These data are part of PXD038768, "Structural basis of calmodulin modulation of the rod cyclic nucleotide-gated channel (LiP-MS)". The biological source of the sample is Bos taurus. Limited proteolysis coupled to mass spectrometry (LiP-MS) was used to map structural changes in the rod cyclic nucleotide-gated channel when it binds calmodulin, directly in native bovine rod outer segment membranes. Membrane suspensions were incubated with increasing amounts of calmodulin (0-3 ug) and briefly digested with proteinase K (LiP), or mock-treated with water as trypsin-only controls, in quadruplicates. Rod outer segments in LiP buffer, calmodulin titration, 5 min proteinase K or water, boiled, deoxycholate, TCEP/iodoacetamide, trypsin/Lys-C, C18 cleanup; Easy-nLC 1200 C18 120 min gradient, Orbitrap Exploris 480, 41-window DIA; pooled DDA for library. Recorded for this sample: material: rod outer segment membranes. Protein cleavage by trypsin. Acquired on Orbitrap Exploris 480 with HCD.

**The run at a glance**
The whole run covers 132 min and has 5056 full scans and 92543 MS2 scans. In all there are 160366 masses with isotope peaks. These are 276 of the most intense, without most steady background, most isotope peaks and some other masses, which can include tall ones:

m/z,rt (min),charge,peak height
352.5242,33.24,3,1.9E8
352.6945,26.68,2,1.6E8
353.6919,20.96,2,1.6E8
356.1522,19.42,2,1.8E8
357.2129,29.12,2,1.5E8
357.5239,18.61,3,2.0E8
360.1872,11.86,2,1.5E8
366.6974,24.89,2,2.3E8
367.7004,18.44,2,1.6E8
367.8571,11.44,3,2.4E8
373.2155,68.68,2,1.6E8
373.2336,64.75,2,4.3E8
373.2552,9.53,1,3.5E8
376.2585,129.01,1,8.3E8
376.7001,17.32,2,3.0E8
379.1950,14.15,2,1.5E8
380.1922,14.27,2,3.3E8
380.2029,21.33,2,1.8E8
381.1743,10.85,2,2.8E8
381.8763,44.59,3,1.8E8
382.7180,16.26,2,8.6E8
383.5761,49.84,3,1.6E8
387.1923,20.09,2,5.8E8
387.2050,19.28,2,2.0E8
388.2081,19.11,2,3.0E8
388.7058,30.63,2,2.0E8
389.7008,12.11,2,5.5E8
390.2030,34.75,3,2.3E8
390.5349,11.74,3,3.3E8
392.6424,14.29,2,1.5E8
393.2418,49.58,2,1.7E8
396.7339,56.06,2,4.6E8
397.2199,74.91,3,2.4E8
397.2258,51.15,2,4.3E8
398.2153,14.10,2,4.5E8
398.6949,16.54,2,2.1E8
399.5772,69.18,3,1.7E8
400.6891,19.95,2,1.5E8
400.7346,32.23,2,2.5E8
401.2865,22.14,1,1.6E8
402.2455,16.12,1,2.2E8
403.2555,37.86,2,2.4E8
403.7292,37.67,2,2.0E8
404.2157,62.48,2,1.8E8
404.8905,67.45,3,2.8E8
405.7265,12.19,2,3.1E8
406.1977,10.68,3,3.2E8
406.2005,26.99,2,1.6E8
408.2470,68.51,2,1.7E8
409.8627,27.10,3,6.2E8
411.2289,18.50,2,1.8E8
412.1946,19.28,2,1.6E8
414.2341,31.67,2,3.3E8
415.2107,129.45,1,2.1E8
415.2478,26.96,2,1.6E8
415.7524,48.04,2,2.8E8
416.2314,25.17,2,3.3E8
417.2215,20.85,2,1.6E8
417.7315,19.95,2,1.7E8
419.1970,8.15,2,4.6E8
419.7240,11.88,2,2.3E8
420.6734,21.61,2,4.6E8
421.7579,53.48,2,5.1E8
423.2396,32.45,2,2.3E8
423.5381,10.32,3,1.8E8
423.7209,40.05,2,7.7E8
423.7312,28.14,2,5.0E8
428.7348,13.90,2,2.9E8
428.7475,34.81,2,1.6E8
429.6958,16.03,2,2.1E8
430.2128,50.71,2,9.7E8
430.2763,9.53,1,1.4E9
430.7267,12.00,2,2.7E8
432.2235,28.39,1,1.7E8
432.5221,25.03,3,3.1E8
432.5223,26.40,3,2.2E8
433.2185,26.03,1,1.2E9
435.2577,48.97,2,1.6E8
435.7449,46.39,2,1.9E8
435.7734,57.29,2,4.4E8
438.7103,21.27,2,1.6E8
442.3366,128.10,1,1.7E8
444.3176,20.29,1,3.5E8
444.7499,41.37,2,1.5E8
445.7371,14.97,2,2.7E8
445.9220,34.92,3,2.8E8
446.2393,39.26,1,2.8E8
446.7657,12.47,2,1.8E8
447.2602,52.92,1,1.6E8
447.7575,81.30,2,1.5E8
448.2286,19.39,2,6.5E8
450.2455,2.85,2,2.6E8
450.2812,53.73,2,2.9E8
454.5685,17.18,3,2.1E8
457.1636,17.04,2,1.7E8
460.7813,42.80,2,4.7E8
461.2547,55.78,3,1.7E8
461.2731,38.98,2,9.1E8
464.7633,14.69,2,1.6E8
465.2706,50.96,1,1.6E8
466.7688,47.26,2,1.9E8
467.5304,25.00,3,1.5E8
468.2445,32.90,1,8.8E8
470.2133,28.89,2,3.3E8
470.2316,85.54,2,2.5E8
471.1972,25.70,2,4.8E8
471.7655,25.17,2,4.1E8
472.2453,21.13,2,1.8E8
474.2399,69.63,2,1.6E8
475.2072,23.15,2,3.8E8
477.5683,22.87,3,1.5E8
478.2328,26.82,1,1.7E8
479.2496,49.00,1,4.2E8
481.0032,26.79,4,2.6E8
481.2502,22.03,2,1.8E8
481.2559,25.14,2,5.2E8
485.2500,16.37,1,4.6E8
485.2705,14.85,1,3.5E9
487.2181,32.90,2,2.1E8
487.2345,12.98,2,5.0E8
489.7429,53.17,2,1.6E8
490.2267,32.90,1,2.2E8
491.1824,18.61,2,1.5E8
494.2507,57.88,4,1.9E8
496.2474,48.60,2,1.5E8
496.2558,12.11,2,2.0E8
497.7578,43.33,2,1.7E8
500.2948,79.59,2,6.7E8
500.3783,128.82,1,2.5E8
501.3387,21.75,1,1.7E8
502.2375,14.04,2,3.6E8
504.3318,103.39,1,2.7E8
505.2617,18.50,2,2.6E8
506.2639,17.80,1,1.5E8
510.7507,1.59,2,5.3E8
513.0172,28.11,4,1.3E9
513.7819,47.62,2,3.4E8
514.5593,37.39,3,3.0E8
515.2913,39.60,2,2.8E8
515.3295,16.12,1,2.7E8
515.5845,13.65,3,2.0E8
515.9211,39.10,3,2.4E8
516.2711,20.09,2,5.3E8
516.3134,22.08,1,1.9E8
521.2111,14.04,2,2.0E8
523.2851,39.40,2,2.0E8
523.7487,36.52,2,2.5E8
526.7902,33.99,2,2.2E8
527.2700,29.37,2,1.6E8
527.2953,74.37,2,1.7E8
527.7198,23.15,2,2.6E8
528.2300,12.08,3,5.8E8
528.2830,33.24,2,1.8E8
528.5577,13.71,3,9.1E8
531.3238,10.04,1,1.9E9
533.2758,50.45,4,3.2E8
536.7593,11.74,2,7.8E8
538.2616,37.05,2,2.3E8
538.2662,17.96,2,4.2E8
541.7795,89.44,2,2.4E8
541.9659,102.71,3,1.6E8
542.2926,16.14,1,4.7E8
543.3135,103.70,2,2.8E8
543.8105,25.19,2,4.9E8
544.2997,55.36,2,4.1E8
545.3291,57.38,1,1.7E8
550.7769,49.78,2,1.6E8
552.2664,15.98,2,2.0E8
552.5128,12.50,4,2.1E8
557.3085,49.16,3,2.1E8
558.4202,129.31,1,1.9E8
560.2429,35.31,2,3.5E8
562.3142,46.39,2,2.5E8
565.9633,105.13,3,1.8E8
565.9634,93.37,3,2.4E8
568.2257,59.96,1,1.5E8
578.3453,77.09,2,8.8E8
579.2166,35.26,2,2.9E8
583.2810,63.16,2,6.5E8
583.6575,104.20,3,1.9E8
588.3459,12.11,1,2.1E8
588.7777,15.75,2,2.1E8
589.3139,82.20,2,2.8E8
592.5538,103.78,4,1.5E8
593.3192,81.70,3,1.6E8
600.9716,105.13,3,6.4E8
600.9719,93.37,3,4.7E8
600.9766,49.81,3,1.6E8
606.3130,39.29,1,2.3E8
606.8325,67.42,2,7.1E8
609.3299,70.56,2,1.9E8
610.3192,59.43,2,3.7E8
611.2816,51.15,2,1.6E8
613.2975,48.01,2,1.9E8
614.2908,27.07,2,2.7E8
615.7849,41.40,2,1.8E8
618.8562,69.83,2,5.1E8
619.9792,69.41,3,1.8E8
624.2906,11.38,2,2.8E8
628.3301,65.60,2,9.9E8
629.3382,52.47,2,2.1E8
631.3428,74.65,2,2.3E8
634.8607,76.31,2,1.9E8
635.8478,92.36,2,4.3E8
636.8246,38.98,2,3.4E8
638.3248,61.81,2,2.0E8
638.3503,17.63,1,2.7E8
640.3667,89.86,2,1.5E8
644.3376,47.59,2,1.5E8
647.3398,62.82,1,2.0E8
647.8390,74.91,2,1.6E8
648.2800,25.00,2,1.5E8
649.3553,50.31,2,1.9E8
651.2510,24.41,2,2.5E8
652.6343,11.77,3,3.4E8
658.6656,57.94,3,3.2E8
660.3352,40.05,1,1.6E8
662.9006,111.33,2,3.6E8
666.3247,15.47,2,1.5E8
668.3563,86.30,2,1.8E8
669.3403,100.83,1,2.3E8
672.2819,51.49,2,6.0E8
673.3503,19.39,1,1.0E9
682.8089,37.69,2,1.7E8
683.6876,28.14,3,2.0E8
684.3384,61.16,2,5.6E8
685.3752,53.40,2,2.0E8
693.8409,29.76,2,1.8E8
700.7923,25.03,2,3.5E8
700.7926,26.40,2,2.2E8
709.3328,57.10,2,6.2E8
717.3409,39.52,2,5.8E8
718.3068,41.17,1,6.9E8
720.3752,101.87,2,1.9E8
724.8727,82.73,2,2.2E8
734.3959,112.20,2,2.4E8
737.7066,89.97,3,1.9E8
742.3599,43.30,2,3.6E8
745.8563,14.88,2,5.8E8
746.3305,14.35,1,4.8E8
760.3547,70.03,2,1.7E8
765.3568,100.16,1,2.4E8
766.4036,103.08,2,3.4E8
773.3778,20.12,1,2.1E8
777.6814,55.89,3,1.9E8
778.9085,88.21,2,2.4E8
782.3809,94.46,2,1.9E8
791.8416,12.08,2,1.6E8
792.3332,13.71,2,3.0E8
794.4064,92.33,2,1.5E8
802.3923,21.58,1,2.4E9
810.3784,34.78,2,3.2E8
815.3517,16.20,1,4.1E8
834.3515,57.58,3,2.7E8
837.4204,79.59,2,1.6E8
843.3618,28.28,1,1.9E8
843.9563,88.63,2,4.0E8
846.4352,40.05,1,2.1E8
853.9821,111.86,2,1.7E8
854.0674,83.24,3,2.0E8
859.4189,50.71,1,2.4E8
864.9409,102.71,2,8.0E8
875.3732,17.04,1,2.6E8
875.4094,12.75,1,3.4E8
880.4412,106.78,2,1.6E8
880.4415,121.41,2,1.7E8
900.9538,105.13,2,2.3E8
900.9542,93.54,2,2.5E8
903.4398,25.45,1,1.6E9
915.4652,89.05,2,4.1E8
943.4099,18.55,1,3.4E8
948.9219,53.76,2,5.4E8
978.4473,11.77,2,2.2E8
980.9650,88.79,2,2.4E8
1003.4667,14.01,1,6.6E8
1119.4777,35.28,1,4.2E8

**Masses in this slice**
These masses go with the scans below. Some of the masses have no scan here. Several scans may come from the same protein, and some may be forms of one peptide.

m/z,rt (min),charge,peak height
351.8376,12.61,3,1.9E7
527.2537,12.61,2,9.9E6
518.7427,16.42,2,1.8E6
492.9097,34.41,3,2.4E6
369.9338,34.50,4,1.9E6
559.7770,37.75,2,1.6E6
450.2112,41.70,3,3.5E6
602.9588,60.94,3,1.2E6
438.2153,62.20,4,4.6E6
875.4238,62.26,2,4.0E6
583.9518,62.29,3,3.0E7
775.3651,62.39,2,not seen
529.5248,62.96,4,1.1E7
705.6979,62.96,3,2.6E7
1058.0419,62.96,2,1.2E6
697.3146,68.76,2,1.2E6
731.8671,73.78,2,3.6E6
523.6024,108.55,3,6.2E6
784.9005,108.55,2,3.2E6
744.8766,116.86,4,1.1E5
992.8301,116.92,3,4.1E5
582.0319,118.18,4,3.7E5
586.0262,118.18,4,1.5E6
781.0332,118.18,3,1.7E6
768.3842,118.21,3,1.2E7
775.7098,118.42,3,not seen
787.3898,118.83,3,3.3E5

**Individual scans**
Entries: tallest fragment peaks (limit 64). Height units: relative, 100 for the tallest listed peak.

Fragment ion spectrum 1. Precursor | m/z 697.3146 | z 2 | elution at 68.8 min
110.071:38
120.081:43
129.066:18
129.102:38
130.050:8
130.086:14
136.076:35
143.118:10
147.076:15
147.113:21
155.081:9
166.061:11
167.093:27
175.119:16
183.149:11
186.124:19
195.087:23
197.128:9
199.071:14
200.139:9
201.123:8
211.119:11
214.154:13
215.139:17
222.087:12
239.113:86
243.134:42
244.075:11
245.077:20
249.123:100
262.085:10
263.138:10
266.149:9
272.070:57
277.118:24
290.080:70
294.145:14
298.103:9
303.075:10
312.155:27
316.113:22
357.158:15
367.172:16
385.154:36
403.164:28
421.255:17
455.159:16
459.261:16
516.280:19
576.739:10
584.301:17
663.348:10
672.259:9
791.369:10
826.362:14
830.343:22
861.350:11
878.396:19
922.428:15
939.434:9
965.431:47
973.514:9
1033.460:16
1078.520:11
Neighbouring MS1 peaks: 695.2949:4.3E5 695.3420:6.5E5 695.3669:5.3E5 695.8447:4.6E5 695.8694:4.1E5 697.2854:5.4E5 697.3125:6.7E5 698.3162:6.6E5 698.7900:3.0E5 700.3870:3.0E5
Plausible peptides: {"EDALSSDTSGHFK": "99%"}
Protein: Annexin A6 (ANXA6, P79134)
Interpreted peaks: y9 965.431, immonium F 120.081, immonium H 110.071, y1-18 129.102, b3 316.113, y1 147.113, b2 245.077, y8 878.396, y1-17 130.086, y10 1078.520, y7 791.369, b3-18 298.103

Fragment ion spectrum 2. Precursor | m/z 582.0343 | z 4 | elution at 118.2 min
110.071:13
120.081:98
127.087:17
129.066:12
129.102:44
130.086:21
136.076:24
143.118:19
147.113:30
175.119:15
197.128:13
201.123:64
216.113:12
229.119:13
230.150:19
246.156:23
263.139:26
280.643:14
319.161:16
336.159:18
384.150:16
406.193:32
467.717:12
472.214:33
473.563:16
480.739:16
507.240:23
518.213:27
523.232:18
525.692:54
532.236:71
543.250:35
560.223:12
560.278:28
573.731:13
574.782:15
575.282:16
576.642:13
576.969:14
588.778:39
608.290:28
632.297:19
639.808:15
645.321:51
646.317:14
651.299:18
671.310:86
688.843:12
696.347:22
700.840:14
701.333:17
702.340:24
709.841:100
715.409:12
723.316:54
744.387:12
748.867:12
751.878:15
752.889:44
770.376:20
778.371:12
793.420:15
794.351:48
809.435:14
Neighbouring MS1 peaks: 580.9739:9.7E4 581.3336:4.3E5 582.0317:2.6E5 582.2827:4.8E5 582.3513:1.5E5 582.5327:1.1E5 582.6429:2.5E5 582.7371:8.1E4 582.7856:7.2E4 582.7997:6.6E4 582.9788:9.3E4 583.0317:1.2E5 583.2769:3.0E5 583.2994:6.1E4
Plausible peptides: unassigned

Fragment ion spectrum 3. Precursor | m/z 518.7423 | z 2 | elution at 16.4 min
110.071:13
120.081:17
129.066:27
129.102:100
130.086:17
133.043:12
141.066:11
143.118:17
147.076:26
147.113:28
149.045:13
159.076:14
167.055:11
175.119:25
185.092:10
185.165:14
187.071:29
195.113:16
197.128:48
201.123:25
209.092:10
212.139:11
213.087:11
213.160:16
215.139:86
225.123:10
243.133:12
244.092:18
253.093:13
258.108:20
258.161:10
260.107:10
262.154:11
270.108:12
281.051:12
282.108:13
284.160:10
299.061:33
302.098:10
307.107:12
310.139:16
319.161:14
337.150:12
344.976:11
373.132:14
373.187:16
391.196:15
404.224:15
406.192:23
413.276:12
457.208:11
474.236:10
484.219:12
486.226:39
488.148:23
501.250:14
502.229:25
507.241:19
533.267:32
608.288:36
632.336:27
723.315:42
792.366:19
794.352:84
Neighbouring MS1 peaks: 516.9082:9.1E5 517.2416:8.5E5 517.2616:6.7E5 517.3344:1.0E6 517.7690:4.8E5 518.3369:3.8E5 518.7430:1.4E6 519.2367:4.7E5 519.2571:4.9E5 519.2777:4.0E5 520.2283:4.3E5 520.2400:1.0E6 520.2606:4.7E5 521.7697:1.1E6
Plausible peptides: {"EIADTTSGDK": "99%"}
Protein: Annexin A6 (ANXA6, P79134)
Interpreted peaks: y1-18 129.102, a2 215.139, y8 794.352, y7 723.315, y6 608.288, y1 147.113, y4 406.192, y5 507.241, y1-17 130.086, y3 319.161, b2 243.133, b2-18 225.123

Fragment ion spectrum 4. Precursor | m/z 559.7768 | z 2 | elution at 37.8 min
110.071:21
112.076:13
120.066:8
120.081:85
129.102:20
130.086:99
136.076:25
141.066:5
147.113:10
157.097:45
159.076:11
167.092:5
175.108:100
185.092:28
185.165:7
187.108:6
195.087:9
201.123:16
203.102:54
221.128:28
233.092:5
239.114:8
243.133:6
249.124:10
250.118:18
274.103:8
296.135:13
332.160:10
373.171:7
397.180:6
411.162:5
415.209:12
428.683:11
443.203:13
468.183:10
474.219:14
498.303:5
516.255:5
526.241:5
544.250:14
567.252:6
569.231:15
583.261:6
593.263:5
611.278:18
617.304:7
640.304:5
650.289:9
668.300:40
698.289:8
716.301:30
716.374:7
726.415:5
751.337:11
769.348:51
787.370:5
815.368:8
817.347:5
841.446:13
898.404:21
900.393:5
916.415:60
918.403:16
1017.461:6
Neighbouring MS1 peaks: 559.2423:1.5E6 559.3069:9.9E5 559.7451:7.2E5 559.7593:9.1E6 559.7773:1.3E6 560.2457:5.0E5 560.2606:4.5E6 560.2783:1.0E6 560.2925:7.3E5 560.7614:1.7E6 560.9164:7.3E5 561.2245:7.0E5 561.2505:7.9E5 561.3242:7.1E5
Plausible peptides: {"NYDVEHTIK": "65%", "something else": "35%"}
Protein: Annexin A6 (ANXA6, P79134), if the peptide is right
Interpreted peaks: y1-17 130.086, immonium Y 136.076, immonium H 110.071, y1-18 129.102, a2 250.118, y7 841.446, y1 147.113, y6 726.415, y4 498.303

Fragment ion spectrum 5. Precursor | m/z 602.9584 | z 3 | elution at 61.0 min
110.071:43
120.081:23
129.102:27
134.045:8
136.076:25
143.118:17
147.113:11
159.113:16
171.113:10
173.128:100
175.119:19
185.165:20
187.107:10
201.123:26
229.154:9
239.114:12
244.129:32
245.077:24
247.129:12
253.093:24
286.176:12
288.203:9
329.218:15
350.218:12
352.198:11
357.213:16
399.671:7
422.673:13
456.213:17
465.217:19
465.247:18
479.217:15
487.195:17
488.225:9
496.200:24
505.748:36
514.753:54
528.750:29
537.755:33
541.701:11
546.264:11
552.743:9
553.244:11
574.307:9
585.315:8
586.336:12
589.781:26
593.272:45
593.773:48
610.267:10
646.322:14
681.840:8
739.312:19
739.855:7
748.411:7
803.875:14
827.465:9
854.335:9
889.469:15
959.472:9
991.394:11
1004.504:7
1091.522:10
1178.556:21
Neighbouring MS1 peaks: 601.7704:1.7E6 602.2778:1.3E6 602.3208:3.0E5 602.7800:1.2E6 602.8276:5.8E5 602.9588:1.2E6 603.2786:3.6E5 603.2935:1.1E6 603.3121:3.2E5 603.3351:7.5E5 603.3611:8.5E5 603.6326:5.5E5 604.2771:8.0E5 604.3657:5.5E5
Plausible peptides: {"SLEDALSSDTSGH[+57.0215]FKR": "60%", "SLEDALSSDTSGHFK[+57.0215]R": "10%", "something else": "30%"}
Positional isomers that this scan does not fully resolve.
Protein: Annexin A6 (ANXA6, P79134), if the peptide is right
Interpreted peaks (best match): a2 173.128, immonium H 110.071, y9-17^2 537.755, b2 201.123, y10^2 589.781, immonium F 120.081, y10 1178.556, y1 175.119, y7 889.469, y11^2 646.322, y14^2 803.875, y9^2 546.264, y9 1091.522, y12^2 681.840

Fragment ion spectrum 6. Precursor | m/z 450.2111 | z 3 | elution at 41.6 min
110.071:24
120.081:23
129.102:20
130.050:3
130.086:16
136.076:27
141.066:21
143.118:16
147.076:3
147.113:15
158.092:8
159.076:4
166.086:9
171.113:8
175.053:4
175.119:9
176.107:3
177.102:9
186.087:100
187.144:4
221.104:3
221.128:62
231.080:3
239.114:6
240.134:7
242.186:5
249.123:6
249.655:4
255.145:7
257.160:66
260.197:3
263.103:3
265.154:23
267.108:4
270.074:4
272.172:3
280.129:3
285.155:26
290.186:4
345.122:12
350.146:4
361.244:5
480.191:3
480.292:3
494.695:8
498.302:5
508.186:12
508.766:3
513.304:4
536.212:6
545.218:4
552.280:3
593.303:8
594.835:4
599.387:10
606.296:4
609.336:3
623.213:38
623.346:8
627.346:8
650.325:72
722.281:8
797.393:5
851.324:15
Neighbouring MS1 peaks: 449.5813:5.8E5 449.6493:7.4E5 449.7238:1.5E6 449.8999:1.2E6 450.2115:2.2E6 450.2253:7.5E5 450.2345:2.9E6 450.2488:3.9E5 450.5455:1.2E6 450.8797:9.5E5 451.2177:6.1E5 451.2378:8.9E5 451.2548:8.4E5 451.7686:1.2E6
Plausible peptides: {"M[+15.9949]T[-18.0106]NYDVEHTIK": "60%", "M[+15.9949]TNYD[-18.0106]VEHTIK": "25%", "something else": "15%"}
Positional isomers that this scan does not fully resolve.
Protein: Annexin A6 (ANXA6, P79134)
Interpreted peaks (best match): b5 623.213, immonium Y 136.076, immonium H 110.071, y1-18 129.102, y1-17 130.086, y1 147.113, b7 851.324, b4 508.186, b3 345.122, b6 722.281, b8^2 494.695, y5 627.346, b9-18^2 536.212, y3 361.244, y4 498.302, y2-18 242.186, b9^2 545.218, y4^2 249.655, y5-18 609.336, a4 480.191, y2 260.197, y4-18 480.292, b2 231.080

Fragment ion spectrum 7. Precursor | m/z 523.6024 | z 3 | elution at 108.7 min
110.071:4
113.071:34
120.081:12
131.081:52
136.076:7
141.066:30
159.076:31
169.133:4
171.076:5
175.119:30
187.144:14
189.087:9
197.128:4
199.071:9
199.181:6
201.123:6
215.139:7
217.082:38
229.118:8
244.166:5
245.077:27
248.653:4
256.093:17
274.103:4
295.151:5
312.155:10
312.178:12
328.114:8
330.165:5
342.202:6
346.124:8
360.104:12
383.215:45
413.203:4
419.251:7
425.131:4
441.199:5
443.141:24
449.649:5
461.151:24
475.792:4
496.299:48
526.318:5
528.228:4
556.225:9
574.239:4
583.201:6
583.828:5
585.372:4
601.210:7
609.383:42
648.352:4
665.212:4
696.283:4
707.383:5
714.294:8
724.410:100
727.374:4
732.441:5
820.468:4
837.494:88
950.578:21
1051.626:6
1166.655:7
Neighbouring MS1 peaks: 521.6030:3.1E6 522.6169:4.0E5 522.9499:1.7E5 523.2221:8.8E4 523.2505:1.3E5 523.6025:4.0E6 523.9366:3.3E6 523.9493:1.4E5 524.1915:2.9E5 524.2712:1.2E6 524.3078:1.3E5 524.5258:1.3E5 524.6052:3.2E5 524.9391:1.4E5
Plausible peptides: {"GTDEDTIIDIIAHR": "99%"}
Protein: Annexin A6 (ANXA6, P79134)
Interpreted peaks: y6 724.410, y7 837.494, a2 131.081, y4 496.299, y3 383.215, y5 609.383, internal-TD 217.082, b2 159.076, b2-18 141.066, y1 175.119, internal-DE 245.077, internal-TDED 461.151, y8 950.578, b3-18 256.093, internal-TI-28 187.144, y2 312.178, internal-DED 360.104, internal-DTI-18 312.155, internal-TD-18 199.071, internal-TD-28 189.087, internal-TDE 346.124, internal-TDE-18 328.114, b7-18 714.294, internal-ID 229.118, y7^2 419.251, b6-18 601.210, y10 1166.655, internal-TI 215.139, y9 1051.626, internal-ID-28 201.123, internal-IID 342.202, internal-DTI 330.165, y2-17 295.151, y6-17 707.383, y9^2 526.318, y10^2 583.828, y11^2 648.352, y8^2 475.792, immonium H 110.071, b3 274.103, internal-TI-18 197.128, y4^2 248.653, y7-17 820.468

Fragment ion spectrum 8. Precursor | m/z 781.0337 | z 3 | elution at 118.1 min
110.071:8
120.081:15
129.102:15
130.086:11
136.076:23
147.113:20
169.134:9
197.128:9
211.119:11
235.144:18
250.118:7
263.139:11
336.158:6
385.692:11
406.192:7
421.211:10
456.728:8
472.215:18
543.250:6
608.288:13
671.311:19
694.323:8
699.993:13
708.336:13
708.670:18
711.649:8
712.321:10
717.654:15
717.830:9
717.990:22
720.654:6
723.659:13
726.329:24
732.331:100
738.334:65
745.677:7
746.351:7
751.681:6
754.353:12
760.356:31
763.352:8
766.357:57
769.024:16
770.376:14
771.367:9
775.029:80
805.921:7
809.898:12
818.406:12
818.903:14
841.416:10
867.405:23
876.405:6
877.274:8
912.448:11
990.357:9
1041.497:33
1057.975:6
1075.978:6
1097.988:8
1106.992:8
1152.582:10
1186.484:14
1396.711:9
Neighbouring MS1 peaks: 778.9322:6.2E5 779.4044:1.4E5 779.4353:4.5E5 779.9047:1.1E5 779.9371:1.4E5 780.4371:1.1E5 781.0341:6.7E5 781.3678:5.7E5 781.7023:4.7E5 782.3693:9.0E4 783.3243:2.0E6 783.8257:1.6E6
Compared with scan 3, the neutral mass is about 1304.61 Da heavier. Shared peaks include that scan's y1, y4 and y6.
Plausible peptides: {"AREDAQVAAEILEIADTTSGDK + a calcium ion in place of two protons (+37.947 Da) (site open)": "90%"}
Protein: Annexin A6 (ANXA6, P79134)
Interpreted peaks: precursor-18^3 775.029, b10 1041.497, b16^2 867.405, y1 147.113, b6 671.311, b4 472.215, y1-18 129.102, b7 770.376, y6 608.288, b15^2 809.898, b7^2 385.692, b9 912.448, y1-17 130.086, b2-17 211.119, b8 841.416, b8^2 421.211, b13^2 717.830, b9^2 456.728, b21^2 1097.988, y4 406.192, b6^2 336.158, b5 543.250

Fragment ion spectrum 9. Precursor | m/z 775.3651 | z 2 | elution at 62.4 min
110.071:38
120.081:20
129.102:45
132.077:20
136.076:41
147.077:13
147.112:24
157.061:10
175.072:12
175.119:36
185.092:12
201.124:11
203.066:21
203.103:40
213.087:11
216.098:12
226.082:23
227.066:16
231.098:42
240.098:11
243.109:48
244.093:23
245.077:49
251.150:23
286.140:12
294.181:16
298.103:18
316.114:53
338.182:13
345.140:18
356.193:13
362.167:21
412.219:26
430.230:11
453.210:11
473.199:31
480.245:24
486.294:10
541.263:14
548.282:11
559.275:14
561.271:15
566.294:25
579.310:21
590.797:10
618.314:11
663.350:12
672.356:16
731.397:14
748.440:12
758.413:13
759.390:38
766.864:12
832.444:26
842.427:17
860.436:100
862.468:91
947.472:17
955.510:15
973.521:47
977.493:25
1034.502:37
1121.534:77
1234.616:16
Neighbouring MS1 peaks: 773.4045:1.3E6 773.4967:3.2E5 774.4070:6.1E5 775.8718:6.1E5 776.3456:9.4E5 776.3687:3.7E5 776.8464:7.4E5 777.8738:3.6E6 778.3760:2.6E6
Against scan 1, the neutral mass is about 156.10 Da heavier. The peaks in common include that scan's b2 and b3. Moved by the same mass: that scan's y7 to 947.472 (y8 here), y8 to 1034.502 (y9 here), y9 to 1121.534 (y10 here), y10 to 1234.616 (y11 here).
Plausible peptides: {"EDALSSDTSGHFKR": "99%"}
Protein: Annexin A6 (ANXA6, P79134)
Interpreted peaks: y10 1121.534, b3 316.114, b2 245.077, immonium H 110.071, y9 1034.502, y1 175.119, y7 832.444, immonium F 120.081, b3-18 298.103, y8 947.472, y11 1234.616, b2-18 227.066, y10^2 561.271, y6 731.397

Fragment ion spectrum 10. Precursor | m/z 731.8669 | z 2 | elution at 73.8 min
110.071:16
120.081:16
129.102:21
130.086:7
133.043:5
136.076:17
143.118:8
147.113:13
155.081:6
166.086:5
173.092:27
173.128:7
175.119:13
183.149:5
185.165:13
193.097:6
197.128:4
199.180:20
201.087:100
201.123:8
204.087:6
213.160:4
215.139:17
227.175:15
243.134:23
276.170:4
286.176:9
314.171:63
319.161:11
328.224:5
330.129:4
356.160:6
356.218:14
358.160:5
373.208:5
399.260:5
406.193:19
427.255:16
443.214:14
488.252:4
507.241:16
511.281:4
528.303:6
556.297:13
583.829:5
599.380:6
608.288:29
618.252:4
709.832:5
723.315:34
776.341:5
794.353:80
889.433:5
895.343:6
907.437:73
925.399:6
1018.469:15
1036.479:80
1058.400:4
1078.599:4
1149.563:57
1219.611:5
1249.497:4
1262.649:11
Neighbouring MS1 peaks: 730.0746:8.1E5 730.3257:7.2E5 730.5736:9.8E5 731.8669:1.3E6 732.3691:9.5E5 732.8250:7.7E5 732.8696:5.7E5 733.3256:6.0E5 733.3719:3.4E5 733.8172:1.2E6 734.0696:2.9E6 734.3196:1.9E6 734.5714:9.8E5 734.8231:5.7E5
Against scan 3, the neutral mass is about 426.25 Da heavier. Recurring here: scan 3's y1, y3, y4, y5, y6, y7 and y8.
Plausible peptides: {"AEILEIADTTSGDK": "99%"}
Protein: Annexin A6 (ANXA6, P79134)
Interpreted peaks: b2 201.087, y10 1036.479, y8 794.353, y9 907.437, b3 314.171, y11 1149.563, y7 723.315, y6 608.288, a2 173.092, internal-EI 243.134, y1-18 129.102, internal-IL-28 199.180, y4 406.193, internal-EI-28 215.139, y5 507.241, b4 427.255, y10-18 1018.469, internal-IL 227.175, internal-EIL 356.218, b5 556.297, y1 147.113, y12 1262.649, y3 319.161, a3 286.176, y1-17 130.086, a5 528.303, a4 399.260, y8-18 776.341, y9-18 889.433

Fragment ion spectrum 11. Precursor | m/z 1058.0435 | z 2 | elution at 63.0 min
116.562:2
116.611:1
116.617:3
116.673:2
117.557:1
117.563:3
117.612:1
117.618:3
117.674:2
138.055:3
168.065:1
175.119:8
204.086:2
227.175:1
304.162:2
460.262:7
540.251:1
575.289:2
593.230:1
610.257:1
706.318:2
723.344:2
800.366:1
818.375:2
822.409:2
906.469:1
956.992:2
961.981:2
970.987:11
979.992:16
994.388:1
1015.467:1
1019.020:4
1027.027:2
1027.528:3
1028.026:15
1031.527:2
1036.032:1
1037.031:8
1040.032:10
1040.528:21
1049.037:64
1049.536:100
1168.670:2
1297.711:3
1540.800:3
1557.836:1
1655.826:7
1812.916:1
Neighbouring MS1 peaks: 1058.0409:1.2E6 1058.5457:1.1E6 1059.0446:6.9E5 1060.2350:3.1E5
Plausible peptides: {"ILISLATGNREEGGEDRER": "90%"}
Protein: Annexin A6 (ANXA6, P79134)
Interpreted peaks: precursor-17^2 1049.536, precursor-18^2 1049.037, b18^2 970.987, y1 175.119, y3 460.262, b16 1655.826, b15 1540.800, b12 1297.711, b18-18^2 961.981, y2 304.162, y4 575.289, y7 818.375, b11 1168.670, y7-18 800.366, b17^2 906.469, b2 227.175

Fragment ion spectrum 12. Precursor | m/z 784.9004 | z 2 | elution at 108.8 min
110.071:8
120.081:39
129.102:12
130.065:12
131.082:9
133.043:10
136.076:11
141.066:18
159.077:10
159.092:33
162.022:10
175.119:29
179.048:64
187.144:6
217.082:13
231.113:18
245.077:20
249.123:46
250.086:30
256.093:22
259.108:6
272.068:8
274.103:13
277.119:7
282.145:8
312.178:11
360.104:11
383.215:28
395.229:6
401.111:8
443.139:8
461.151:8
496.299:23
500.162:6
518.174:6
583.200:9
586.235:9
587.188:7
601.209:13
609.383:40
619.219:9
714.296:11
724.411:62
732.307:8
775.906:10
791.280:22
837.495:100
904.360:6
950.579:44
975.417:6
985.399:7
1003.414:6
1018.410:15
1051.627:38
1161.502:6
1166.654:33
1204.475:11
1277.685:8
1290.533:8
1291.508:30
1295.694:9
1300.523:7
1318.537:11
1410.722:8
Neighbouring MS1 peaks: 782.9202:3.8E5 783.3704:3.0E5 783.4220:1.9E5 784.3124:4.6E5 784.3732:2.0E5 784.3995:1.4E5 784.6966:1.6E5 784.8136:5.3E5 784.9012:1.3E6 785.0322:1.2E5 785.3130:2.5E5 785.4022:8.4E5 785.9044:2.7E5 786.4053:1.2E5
Same neutral mass as scan 7, in a different charge state and at about the same time. Shared peaks include scan 7's y3, y4, y5, y6, y7, y8, y9 and y10.
Plausible peptides: {"GTDEDTIIDIIAHR": "99%"}
Protein: Annexin A6 (ANXA6, P79134)
Interpreted peaks: y7 837.495, y6 724.411, y8 950.579, y5 609.383, y9 1051.627, y10 1166.654, y1 175.119, y3 383.215, y4 496.299, b3-18 256.093, internal-DE 245.077, b2-18 141.066, b3 274.103, internal-TD 217.082, b6-18 601.209, internal-DED 360.104, y2 312.178, b7-18 714.296, b2 159.077, b6 619.219, y11 1295.694, a2 131.082, internal-TDED 461.151, immonium H 110.071, b7 732.307, y11-18 1277.685, y12 1410.722, b5 518.174, b5-18 500.162

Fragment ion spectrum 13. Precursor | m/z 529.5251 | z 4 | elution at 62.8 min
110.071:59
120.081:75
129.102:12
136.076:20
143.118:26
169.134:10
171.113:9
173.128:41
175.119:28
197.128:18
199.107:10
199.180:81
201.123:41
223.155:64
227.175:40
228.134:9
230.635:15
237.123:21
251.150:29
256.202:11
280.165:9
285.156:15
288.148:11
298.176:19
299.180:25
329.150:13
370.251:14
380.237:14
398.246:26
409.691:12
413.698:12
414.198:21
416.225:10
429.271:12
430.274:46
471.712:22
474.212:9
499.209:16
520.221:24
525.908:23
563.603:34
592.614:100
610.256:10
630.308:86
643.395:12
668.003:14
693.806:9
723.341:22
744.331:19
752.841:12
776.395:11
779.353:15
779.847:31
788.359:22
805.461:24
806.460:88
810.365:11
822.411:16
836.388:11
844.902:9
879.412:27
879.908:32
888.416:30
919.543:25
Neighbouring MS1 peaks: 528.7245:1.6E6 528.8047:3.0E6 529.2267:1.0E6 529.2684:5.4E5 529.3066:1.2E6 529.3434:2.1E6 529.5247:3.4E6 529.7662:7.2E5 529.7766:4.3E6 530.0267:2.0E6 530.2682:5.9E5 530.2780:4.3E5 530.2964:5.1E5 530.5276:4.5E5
Plausible peptides: {"ILISLATGNREEGGEDRER": "99%"}
Protein: Annexin A6 (ANXA6, P79134)
Interpreted peaks: y16^3 592.614, y17^3 630.308, a2 199.180, internal-IS-28 173.128, internal-IS 201.123, b2 227.175, y15^3 563.603, y16-17^2 879.908, y14-17^2 779.847, y16^2 888.416, y1 175.119, y16-18^2 879.412, y14^3 525.908, y14^2 788.359, y6-17 744.331, y14-18^2 779.353, y3^2 230.635, y18^3 668.003, y13^2 752.841, y7^2 409.691, y4^2 288.148, y15-17^2 836.388, y12-17^2 693.806, y15^2 844.902, y8^2 474.212

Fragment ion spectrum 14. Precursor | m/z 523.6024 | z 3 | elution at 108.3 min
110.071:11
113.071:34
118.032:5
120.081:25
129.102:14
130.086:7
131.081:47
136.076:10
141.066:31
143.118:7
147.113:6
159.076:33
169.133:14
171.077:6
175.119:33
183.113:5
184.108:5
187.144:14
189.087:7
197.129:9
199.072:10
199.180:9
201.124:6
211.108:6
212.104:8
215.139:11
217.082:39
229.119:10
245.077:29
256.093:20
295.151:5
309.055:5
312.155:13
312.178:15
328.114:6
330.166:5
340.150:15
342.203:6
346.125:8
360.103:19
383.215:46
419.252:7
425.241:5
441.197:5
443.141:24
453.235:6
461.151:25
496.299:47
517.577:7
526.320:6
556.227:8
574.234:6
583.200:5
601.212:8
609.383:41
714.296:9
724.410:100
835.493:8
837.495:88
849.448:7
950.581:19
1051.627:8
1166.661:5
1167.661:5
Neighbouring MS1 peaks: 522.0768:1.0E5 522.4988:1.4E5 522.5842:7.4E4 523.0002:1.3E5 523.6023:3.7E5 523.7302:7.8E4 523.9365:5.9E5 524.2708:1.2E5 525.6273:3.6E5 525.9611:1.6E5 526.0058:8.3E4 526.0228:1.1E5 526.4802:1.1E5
Same precursor as scan 7 and at about the same time. Recurring here: that scan's y5, y6, y7, y7^2, y8, y9, y9^2 and y10.
Plausible peptides: {"GTDEDTIIDIIAHR": "99%"}
Protein: Annexin A6 (ANXA6, P79134)
Interpreted peaks: y6 724.410, y7 837.495, y4 496.299, a2 131.081, y3 383.215, y5 609.383, internal-TD 217.082, b2 159.076, y1 175.119, b2-18 141.066, internal-DE 245.077, internal-TDED 461.151, b3-18 256.093, y8 950.581, internal-DED 360.103, y2 312.178, internal-TI-28 187.144, internal-DTI-18 312.155, immonium H 110.071, internal-TI 215.139, internal-TD-18 199.072, internal-ID 229.119, b7-18 714.296, internal-TI-18 197.129, internal-TDE 346.125, b6-18 601.212, y9 1051.627, y7^2 419.252, internal-TD-28 189.087, internal-TDE-18 328.114, internal-IID 342.203, internal-ID-28 201.124, y9^2 526.320, y2-17 295.151, y10 iso1 1167.661, y10 1166.661, internal-DTI 330.166

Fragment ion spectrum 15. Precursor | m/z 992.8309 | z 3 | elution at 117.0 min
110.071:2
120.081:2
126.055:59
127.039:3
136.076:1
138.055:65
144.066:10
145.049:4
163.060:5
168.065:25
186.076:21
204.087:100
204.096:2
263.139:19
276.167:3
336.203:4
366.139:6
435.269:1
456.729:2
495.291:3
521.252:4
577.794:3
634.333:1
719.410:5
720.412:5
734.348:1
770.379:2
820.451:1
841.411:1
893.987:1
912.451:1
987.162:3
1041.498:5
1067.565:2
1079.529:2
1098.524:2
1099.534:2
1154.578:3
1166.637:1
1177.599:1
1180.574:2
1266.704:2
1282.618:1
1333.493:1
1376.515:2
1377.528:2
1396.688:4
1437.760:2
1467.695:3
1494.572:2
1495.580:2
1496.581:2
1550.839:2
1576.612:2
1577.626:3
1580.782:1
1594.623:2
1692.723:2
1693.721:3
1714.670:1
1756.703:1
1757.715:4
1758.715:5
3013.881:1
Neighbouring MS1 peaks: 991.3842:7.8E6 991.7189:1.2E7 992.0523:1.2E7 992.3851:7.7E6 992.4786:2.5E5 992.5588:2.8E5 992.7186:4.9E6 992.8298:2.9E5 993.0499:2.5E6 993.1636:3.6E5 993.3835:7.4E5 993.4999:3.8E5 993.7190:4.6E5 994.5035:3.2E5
Compared with scan 8, this peptide measures about 635.39 Da heavier. Recurring here: that scan's b7, b8, b9, b9^2 and b10.
Plausible peptides: {"AREDAQVAAEILEIADTTSGDKSSLETR": "90%"}
Protein: Annexin A6 (ANXA6, P79134)
Interpreted peaks: b10 1041.498, b10^2 521.252, b13 1396.688, y14 1467.695, b11 1154.578, b11^2 577.794, precursor-17^3 987.162, y2 276.167, y10 1079.529, y11 1180.574, b7 770.379, b9^2 456.729, y15 1580.782, y7 820.451, b8 841.411, b12^2 634.333, b9 912.451, y14^2 734.348

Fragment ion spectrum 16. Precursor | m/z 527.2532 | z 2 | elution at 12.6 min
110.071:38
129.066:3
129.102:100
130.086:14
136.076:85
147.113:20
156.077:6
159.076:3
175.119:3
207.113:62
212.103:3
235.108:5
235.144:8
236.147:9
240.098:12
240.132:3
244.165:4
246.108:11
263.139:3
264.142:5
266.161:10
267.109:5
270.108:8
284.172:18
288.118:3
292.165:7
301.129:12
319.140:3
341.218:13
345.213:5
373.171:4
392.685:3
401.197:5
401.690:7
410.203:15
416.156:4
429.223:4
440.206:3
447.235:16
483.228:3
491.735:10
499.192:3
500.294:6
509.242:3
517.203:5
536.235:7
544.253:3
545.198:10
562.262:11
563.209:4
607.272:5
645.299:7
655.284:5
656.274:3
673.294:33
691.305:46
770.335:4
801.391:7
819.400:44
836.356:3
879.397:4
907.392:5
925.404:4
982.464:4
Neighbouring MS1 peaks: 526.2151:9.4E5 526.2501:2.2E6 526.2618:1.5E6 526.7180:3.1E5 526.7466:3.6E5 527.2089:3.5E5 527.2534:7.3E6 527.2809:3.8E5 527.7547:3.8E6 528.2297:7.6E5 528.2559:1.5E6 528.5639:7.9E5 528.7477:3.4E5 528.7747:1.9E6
Plausible peptides: {"AYKEDYHK": "99%"}
Protein: Annexin A6 (ANXA6, P79134)
Interpreted peaks: y1-18 129.102, immonium Y 136.076, a2 207.113, y5 691.305, y6 819.400, immonium H 110.071, y5-18 673.294, y1 147.113, y2 284.172, y3 447.235, y6^2 410.203, y1-17 130.086, internal-YH 301.129, y4 562.262, y7^2 491.735, y2-18 266.161, internal-EDYH 545.198, y6-18 801.391, internal-YK 292.165, y6-17^2 401.690, internal-YKED 536.235, y6-18^2 401.197, b5 607.272, b2 235.108, b7 907.392, internal-DYH 416.156, b6 770.335, a7 879.397, y7 982.464, internal-KED 373.171, y3-18 429.223, y4-18 544.253

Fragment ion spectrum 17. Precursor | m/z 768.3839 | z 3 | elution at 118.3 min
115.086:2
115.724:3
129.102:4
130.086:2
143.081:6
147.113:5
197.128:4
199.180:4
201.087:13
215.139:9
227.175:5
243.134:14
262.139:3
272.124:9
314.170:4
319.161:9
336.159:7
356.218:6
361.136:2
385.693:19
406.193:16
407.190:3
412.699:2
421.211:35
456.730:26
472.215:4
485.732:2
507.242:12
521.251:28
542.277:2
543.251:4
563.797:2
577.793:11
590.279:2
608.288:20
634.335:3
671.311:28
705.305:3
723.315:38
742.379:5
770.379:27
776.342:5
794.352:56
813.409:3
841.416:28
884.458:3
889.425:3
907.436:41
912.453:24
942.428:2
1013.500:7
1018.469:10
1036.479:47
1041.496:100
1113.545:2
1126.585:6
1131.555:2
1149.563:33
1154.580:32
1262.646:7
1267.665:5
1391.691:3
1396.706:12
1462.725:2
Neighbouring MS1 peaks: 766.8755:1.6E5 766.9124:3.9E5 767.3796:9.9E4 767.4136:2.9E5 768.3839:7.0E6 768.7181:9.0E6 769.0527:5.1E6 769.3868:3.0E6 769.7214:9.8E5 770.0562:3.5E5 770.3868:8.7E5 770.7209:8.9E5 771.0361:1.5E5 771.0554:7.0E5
Compared with scan 8, this peptide measures about 37.95 Da lighter. Recurring here: that scan's b8, b8^2, b9, b9^2, b10, y1, y4 and y6.
Plausible peptides: {"AREDAQVAAEILEIADTTSGDK": "99%"}
Protein: Annexin A6 (ANXA6, P79134)
Interpreted peaks: b10 1041.496, y8 794.352, y10 1036.479, y9 907.436, y7 723.315, b8^2 421.211, y11 1149.563, b11 1154.580, b10^2 521.251, b6 671.311, b8 841.416, b7 770.379, b9^2 456.730, b9 912.453, y6 608.288, b7^2 385.693, y4 406.193, internal-EI 243.134, internal-AE 201.087, b13 1396.706, y5 507.242, b11^2 577.793, y10-18 1018.469, internal-EI-28 215.139, y3 319.161, internal-AAE 272.124, a10 1013.500, y12 1262.646, b6^2 336.159, internal-AA 143.081, internal-EIL 356.218, a11 1126.585, b12 1267.665, a7 742.379, y1 147.113, y8-18 776.342, internal-IL 227.175, internal-IL-28 199.180, b5 543.251, b4 472.215, internal-AEI 314.170, y1-18 129.102, y7-18 705.305, a9 884.458, y2 262.139, y9-18 889.425, y13 1391.691, b12^2 634.335, y11-18 1131.555, internal-AA-28 115.086, y1-17 130.086, y14 1462.725, b8-17^2 412.699, y6-18 590.279, internal-TSGD 361.136

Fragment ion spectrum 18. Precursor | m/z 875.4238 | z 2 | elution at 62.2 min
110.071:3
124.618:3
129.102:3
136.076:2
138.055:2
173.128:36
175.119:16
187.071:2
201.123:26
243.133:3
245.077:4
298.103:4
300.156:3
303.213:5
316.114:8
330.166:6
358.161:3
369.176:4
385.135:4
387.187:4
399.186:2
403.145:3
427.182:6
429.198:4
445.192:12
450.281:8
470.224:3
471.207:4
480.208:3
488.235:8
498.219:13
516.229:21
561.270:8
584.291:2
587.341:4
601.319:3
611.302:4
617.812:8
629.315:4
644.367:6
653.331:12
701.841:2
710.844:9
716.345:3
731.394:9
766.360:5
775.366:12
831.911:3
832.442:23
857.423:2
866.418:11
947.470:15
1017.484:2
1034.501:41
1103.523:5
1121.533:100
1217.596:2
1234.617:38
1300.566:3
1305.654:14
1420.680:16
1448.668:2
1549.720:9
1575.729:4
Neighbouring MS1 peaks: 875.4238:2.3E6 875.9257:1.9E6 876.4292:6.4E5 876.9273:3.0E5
Against scan 9, this peptide measures about 200.12 Da heavier. The peaks in common include scan 9's y1, y6, y7, y8, y9, y10, y10^2 and y11. Moved by the same mass: scan 9's b2 to 445.192 (b4 here), b3 to 516.229 (b5 here).
Plausible peptides: {"SLEDALSSDTSGHFKR": "99%"}
Protein: Annexin A6 (ANXA6, P79134)
Interpreted peaks: y10 1121.533, y9 1034.501, y11 1234.617, a2 173.128, b2 201.123, y7 832.442, b5 516.229, y13 1420.680, y1 175.119, y8 947.470, y12 1305.654, b5-18 498.219, b4 445.192, y12^2 653.331, y14^2 775.366, precursor-18^2 866.418, y14 1549.720, y13^2 710.844, y6 731.394, internal-EDA 316.114, y3 450.281, a5 488.235, y11^2 617.812, y10^2 561.270, b3 330.166, y5 644.367, b4-18 427.182, y10-18 1103.523, y2 303.213, y14-18^2 766.360, internal-ED 245.077, b6 629.315, b15 1575.729, internal-DALS 387.187, y4 587.341, internal-EDA-18 298.103, b6-18 611.302, internal-LEDA 429.198, internal-LED 358.161, a6 601.319, internal-DAL 300.156, b13 1300.566, b7 716.345, internal-LE 243.133, y15^2 831.911, immonium H 110.071, y13-18^2 701.841, internal-DA 187.071, y11-17 1217.596

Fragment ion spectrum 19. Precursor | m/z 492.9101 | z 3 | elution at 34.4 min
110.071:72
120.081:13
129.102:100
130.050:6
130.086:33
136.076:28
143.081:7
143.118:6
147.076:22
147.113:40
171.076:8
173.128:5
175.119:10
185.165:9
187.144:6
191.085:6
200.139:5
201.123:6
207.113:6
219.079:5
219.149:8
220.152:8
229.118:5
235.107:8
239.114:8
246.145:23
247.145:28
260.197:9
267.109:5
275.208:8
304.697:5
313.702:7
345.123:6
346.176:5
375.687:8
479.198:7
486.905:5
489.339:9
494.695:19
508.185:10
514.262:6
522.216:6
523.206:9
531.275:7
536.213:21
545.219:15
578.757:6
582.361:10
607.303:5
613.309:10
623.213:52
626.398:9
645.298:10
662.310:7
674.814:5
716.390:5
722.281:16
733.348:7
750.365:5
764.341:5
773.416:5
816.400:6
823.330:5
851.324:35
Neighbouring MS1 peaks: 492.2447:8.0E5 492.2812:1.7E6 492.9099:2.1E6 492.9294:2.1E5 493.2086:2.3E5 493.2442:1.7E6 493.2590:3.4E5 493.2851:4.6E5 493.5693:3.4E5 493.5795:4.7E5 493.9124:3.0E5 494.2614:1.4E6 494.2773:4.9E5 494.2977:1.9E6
Plausible peptides: {"M[+15.9949]T[-18.0106]NYDVEHTIKK": "45%", "M[+15.9949]TNYD[-18.0106]VEHTIKK": "35%", "M[+15.9949]TNYDVE[-18.0106]HTIKK": "5%", "something else": "15%"}
Positional isomers that this scan does not fully resolve.
Protein: Annexin A6 (ANXA6, P79134)
Interpreted peaks (best match): y1-18 129.102, immonium H 110.071, b5 623.213, y1 147.113, b7 851.324, y1-17 130.086, immonium Y 136.076, b9-18^2 536.213, b8^2 494.695, b6 722.281, b9^2 545.219, b4 508.185, y5 626.398, y4 489.339, y2 275.208, internal-HT 239.114, y5^2 313.702, internal-VE-28 201.123, b3 345.123, precursor-18^3 486.905, a7 823.330, internal-EH 267.109, y5-18^2 304.697, internal-VE 229.118

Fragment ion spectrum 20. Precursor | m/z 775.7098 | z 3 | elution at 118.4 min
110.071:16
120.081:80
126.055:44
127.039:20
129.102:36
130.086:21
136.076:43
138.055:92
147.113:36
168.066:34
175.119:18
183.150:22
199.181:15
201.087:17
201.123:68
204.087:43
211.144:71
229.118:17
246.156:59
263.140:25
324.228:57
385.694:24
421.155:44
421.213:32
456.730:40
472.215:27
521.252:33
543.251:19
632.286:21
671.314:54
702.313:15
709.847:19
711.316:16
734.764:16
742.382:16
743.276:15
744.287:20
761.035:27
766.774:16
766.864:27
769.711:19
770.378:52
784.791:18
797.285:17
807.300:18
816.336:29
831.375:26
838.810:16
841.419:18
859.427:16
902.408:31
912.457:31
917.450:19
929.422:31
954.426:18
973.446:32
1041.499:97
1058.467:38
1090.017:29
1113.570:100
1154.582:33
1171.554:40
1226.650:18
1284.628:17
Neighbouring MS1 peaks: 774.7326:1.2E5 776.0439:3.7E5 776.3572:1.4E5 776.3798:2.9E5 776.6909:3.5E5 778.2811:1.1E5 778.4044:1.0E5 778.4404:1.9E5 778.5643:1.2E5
Against scan 17, the neutral mass is about 21.98 Da heavier. Recurring here: scan 17's b8, b8^2, b9, b9^2, b10, b10^2, b11 and y1. Moved by the same mass: that scan's y8 to 816.336, y9 to 929.422, y10 to 1058.467, y11 to 1171.554, y12 to 1284.628.
Plausible peptides: {"AREDAQVAAEILEIADTTSGDK plus a sodium ion in place of a proton (+21.982 Da), site not determined": "90%"}
Protein: Annexin A6 (ANXA6, P79134)
Interpreted peaks: b10 1041.499, b6 671.314, b7 770.378, b9^2 456.730, y11 1171.554, y10 1058.467, y1 147.113, y1-18 129.102, b10^2 521.252, b11 1154.582, b8^2 421.213, y9 929.422, b9 912.457, y8 816.336, b21^2 1090.017, b4 472.215, b7^2 385.694, y1-17 130.086, precursor-18^3 769.711, b5 543.251, b8 841.419, y12 1284.628, b16^2 859.427, a7 742.382

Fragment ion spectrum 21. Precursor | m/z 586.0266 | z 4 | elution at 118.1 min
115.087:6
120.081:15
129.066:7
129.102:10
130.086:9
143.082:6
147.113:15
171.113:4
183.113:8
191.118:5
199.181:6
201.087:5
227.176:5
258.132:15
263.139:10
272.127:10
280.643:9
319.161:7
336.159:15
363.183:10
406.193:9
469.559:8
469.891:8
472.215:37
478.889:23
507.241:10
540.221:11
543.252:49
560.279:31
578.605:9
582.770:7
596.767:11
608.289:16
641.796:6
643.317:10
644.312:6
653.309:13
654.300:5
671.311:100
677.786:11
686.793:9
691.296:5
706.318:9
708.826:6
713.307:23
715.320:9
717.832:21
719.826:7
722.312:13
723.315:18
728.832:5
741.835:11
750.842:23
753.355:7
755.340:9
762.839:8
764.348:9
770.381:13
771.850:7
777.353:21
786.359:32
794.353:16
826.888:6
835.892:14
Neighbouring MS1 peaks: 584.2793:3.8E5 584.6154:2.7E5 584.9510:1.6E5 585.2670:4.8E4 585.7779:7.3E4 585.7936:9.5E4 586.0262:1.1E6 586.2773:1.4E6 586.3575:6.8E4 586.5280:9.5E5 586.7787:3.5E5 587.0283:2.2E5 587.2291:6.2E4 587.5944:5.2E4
The same neutral mass as scan 8, at another charge and at about the same time. A modification may sit on another residue here, which would move the fragments between the two sites. Recurring here: that scan's b5, b6, b6^2, b7, b13^2, y1, y4 and y6.
Plausible peptides: {"AREDAQVAAEILEIADTTSGDK plus a calcium ion in place of two protons (+37.947 Da), site not determined": "90%"}
Protein: Annexin A6 (ANXA6, P79134)
Interpreted peaks: b6 671.311, b5 543.252, b4 472.215, y15^2 786.359, y14^2 750.842, y15-18^2 777.353, b13^2 717.832, y7 723.315, y6 608.289, y8 794.353, y1 147.113, b6^2 336.159, y16^2 835.892, b7 770.381, b12^2 653.309, b11^2 596.767, y14-18^2 741.835, b10^2 540.221, y1-18 129.102, b5^2 272.127, a6 643.317, y5 507.241, y4 406.193, y13-18^2 706.318, y1-17 130.086, y13^2 715.320, y3 319.161, b7-17 753.355, b13-18^2 708.826, y16-18^2 826.888, internal-AA-28 115.087, internal-AA 143.082, internal-IL-28 199.181, internal-IL 227.176, internal-VA 171.113

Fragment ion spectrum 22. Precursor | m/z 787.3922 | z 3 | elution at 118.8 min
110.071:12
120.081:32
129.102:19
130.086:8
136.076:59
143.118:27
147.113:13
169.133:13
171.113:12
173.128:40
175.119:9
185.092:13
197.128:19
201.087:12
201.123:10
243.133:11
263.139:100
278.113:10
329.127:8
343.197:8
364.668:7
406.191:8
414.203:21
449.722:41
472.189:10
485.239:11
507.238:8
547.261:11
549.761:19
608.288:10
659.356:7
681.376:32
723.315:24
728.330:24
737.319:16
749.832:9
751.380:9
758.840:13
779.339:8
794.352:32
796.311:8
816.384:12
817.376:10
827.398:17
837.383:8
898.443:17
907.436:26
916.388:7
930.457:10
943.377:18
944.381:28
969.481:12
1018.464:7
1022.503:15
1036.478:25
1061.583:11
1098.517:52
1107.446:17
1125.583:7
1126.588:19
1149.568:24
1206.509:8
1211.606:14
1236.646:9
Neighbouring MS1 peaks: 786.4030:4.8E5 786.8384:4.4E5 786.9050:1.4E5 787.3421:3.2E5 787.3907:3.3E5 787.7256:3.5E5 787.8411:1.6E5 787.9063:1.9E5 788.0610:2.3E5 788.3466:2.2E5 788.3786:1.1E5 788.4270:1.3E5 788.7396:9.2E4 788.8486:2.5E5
Plausible peptides: {"ARED[+57.0215]AQVAAEILEIADTTSGDK": "30%", "[+57.0215]-AREDAQVAAEILEIADTTSGDK": "25%", "something else": "45%"}
Positional isomers that this scan does not fully resolve.
Protein: Annexin A6 (ANXA6, P79134), if the peptide is right
Interpreted peaks (best match): b10 1098.517, b8^2 449.722, y8 794.352, y9 907.436, y10 1036.478, b6 728.330, y7 723.315, y11 1149.568, b7^2 414.203, y1-18 129.102, b10^2 549.761, b7 827.398, b8 898.443, b11 1211.606, y1 147.113, b9 969.481, b9^2 485.239, y6 608.288, y1-17 130.086, y4 406.191, y5 507.238, y10-18 1018.464, b6^2 364.668

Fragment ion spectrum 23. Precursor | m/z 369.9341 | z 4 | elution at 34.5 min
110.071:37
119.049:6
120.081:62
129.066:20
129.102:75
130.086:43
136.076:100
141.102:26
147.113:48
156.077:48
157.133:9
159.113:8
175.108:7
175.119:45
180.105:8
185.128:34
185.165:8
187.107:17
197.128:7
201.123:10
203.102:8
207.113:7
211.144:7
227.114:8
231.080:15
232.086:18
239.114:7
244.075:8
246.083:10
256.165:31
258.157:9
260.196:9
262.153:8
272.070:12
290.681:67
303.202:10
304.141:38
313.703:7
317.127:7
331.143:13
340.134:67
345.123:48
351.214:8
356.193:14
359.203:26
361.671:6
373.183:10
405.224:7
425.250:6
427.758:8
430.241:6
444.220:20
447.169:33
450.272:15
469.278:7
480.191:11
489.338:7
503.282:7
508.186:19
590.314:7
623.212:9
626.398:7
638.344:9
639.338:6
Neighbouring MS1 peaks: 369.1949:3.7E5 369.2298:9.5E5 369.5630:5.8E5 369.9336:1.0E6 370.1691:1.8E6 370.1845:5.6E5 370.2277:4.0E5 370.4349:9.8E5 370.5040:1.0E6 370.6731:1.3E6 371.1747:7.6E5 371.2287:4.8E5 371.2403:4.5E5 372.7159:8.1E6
Plausible peptides: {"M[+15.9949]T[-18.0106]NYDVEHTIKK": "50%", "M[+15.9949]TNYD[-18.0106]VEHTIKK": "35%", "something else": "15%"}
Positional isomers that this scan does not fully resolve.
Protein: Annexin A6 (ANXA6, P79134)
Interpreted peaks (best match): immonium Y 136.076, y1-18 129.102, b3 345.123, y1 147.113, y1-17 130.086, immonium H 110.071, b4 508.186, b2 231.080, a4 480.191, b5 623.212, y7^2 427.758, y4 489.338, y5 626.398, a3 317.127, y5^2 313.703

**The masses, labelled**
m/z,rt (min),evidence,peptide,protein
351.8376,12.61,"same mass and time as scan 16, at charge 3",AYKEDYHK,ANXA6
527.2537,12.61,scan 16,AYKEDYHK,ANXA6
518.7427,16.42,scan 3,EIADTTSGDK,ANXA6
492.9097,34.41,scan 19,M[+15.9949]T[-18.0106]NYDVEHTIKK (site uncertain),ANXA6
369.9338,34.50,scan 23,M[+15.9949]T[-18.0106]NYDVEHTIKK (site uncertain),ANXA6
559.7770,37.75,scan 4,NYDVEHTIK (uncertain),"ANXA6, if the peptide is right"
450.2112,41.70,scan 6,M[+15.9949]T[-18.0106]NYDVEHTIK (site uncertain),ANXA6
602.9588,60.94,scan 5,SLEDALSSDTSGH[+57.0215]FKR (uncertain),"ANXA6, if the peptide is right"
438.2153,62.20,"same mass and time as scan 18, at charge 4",SLEDALSSDTSGHFKR,ANXA6
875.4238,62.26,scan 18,SLEDALSSDTSGHFKR,ANXA6
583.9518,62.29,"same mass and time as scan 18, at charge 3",SLEDALSSDTSGHFKR,ANXA6
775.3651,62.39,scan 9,EDALSSDTSGHFKR,ANXA6
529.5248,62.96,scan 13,ILISLATGNREEGGEDRER,ANXA6
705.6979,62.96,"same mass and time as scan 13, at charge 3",ILISLATGNREEGGEDRER,ANXA6
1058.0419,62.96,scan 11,ILISLATGNREEGGEDRER,ANXA6
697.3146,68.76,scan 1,EDALSSDTSGHFK,ANXA6
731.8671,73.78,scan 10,AEILEIADTTSGDK,ANXA6
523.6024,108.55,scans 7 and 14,GTDEDTIIDIIAHR,ANXA6
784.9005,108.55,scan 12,GTDEDTIIDIIAHR,ANXA6
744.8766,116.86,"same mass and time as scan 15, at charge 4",AREDAQVAAEILEIADTTSGDKSSLETR,ANXA6
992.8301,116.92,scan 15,AREDAQVAAEILEIADTTSGDKSSLETR,ANXA6
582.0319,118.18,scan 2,unlabelled,-
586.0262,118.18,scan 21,AREDAQVAAEILEIADTTSGDK with a calcium ion in place of two protons (+37.947 Da) (unlocalised),ANXA6
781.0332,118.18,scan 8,"AREDAQVAAEILEIADTTSGDK, carrying a calcium ion in place of two protons (+37.947 Da) at an undetermined site",ANXA6
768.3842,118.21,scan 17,AREDAQVAAEILEIADTTSGDK,ANXA6
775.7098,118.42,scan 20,AREDAQVAAEILEIADTTSGDK + a sodium ion in place of a proton (+21.982 Da) (site open),ANXA6
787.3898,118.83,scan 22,ARED[+57.0215]AQVAAEILEIADTTSGDK (only a guess),"ANXA6, if the peptide is right"

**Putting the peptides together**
- Scans 1, 3, 6, 7, 8, 9, 10, 11, 12, 13, 14, 15, 16, 17, 18, 19, 20, 21 and 23: 12 peptides of Annexin A6 (ANXA6, P79134). These scans cover residues 380-393, 476-546 and 569-580 of its 673 residues. Scans 4, 5 and 22 may belong here too.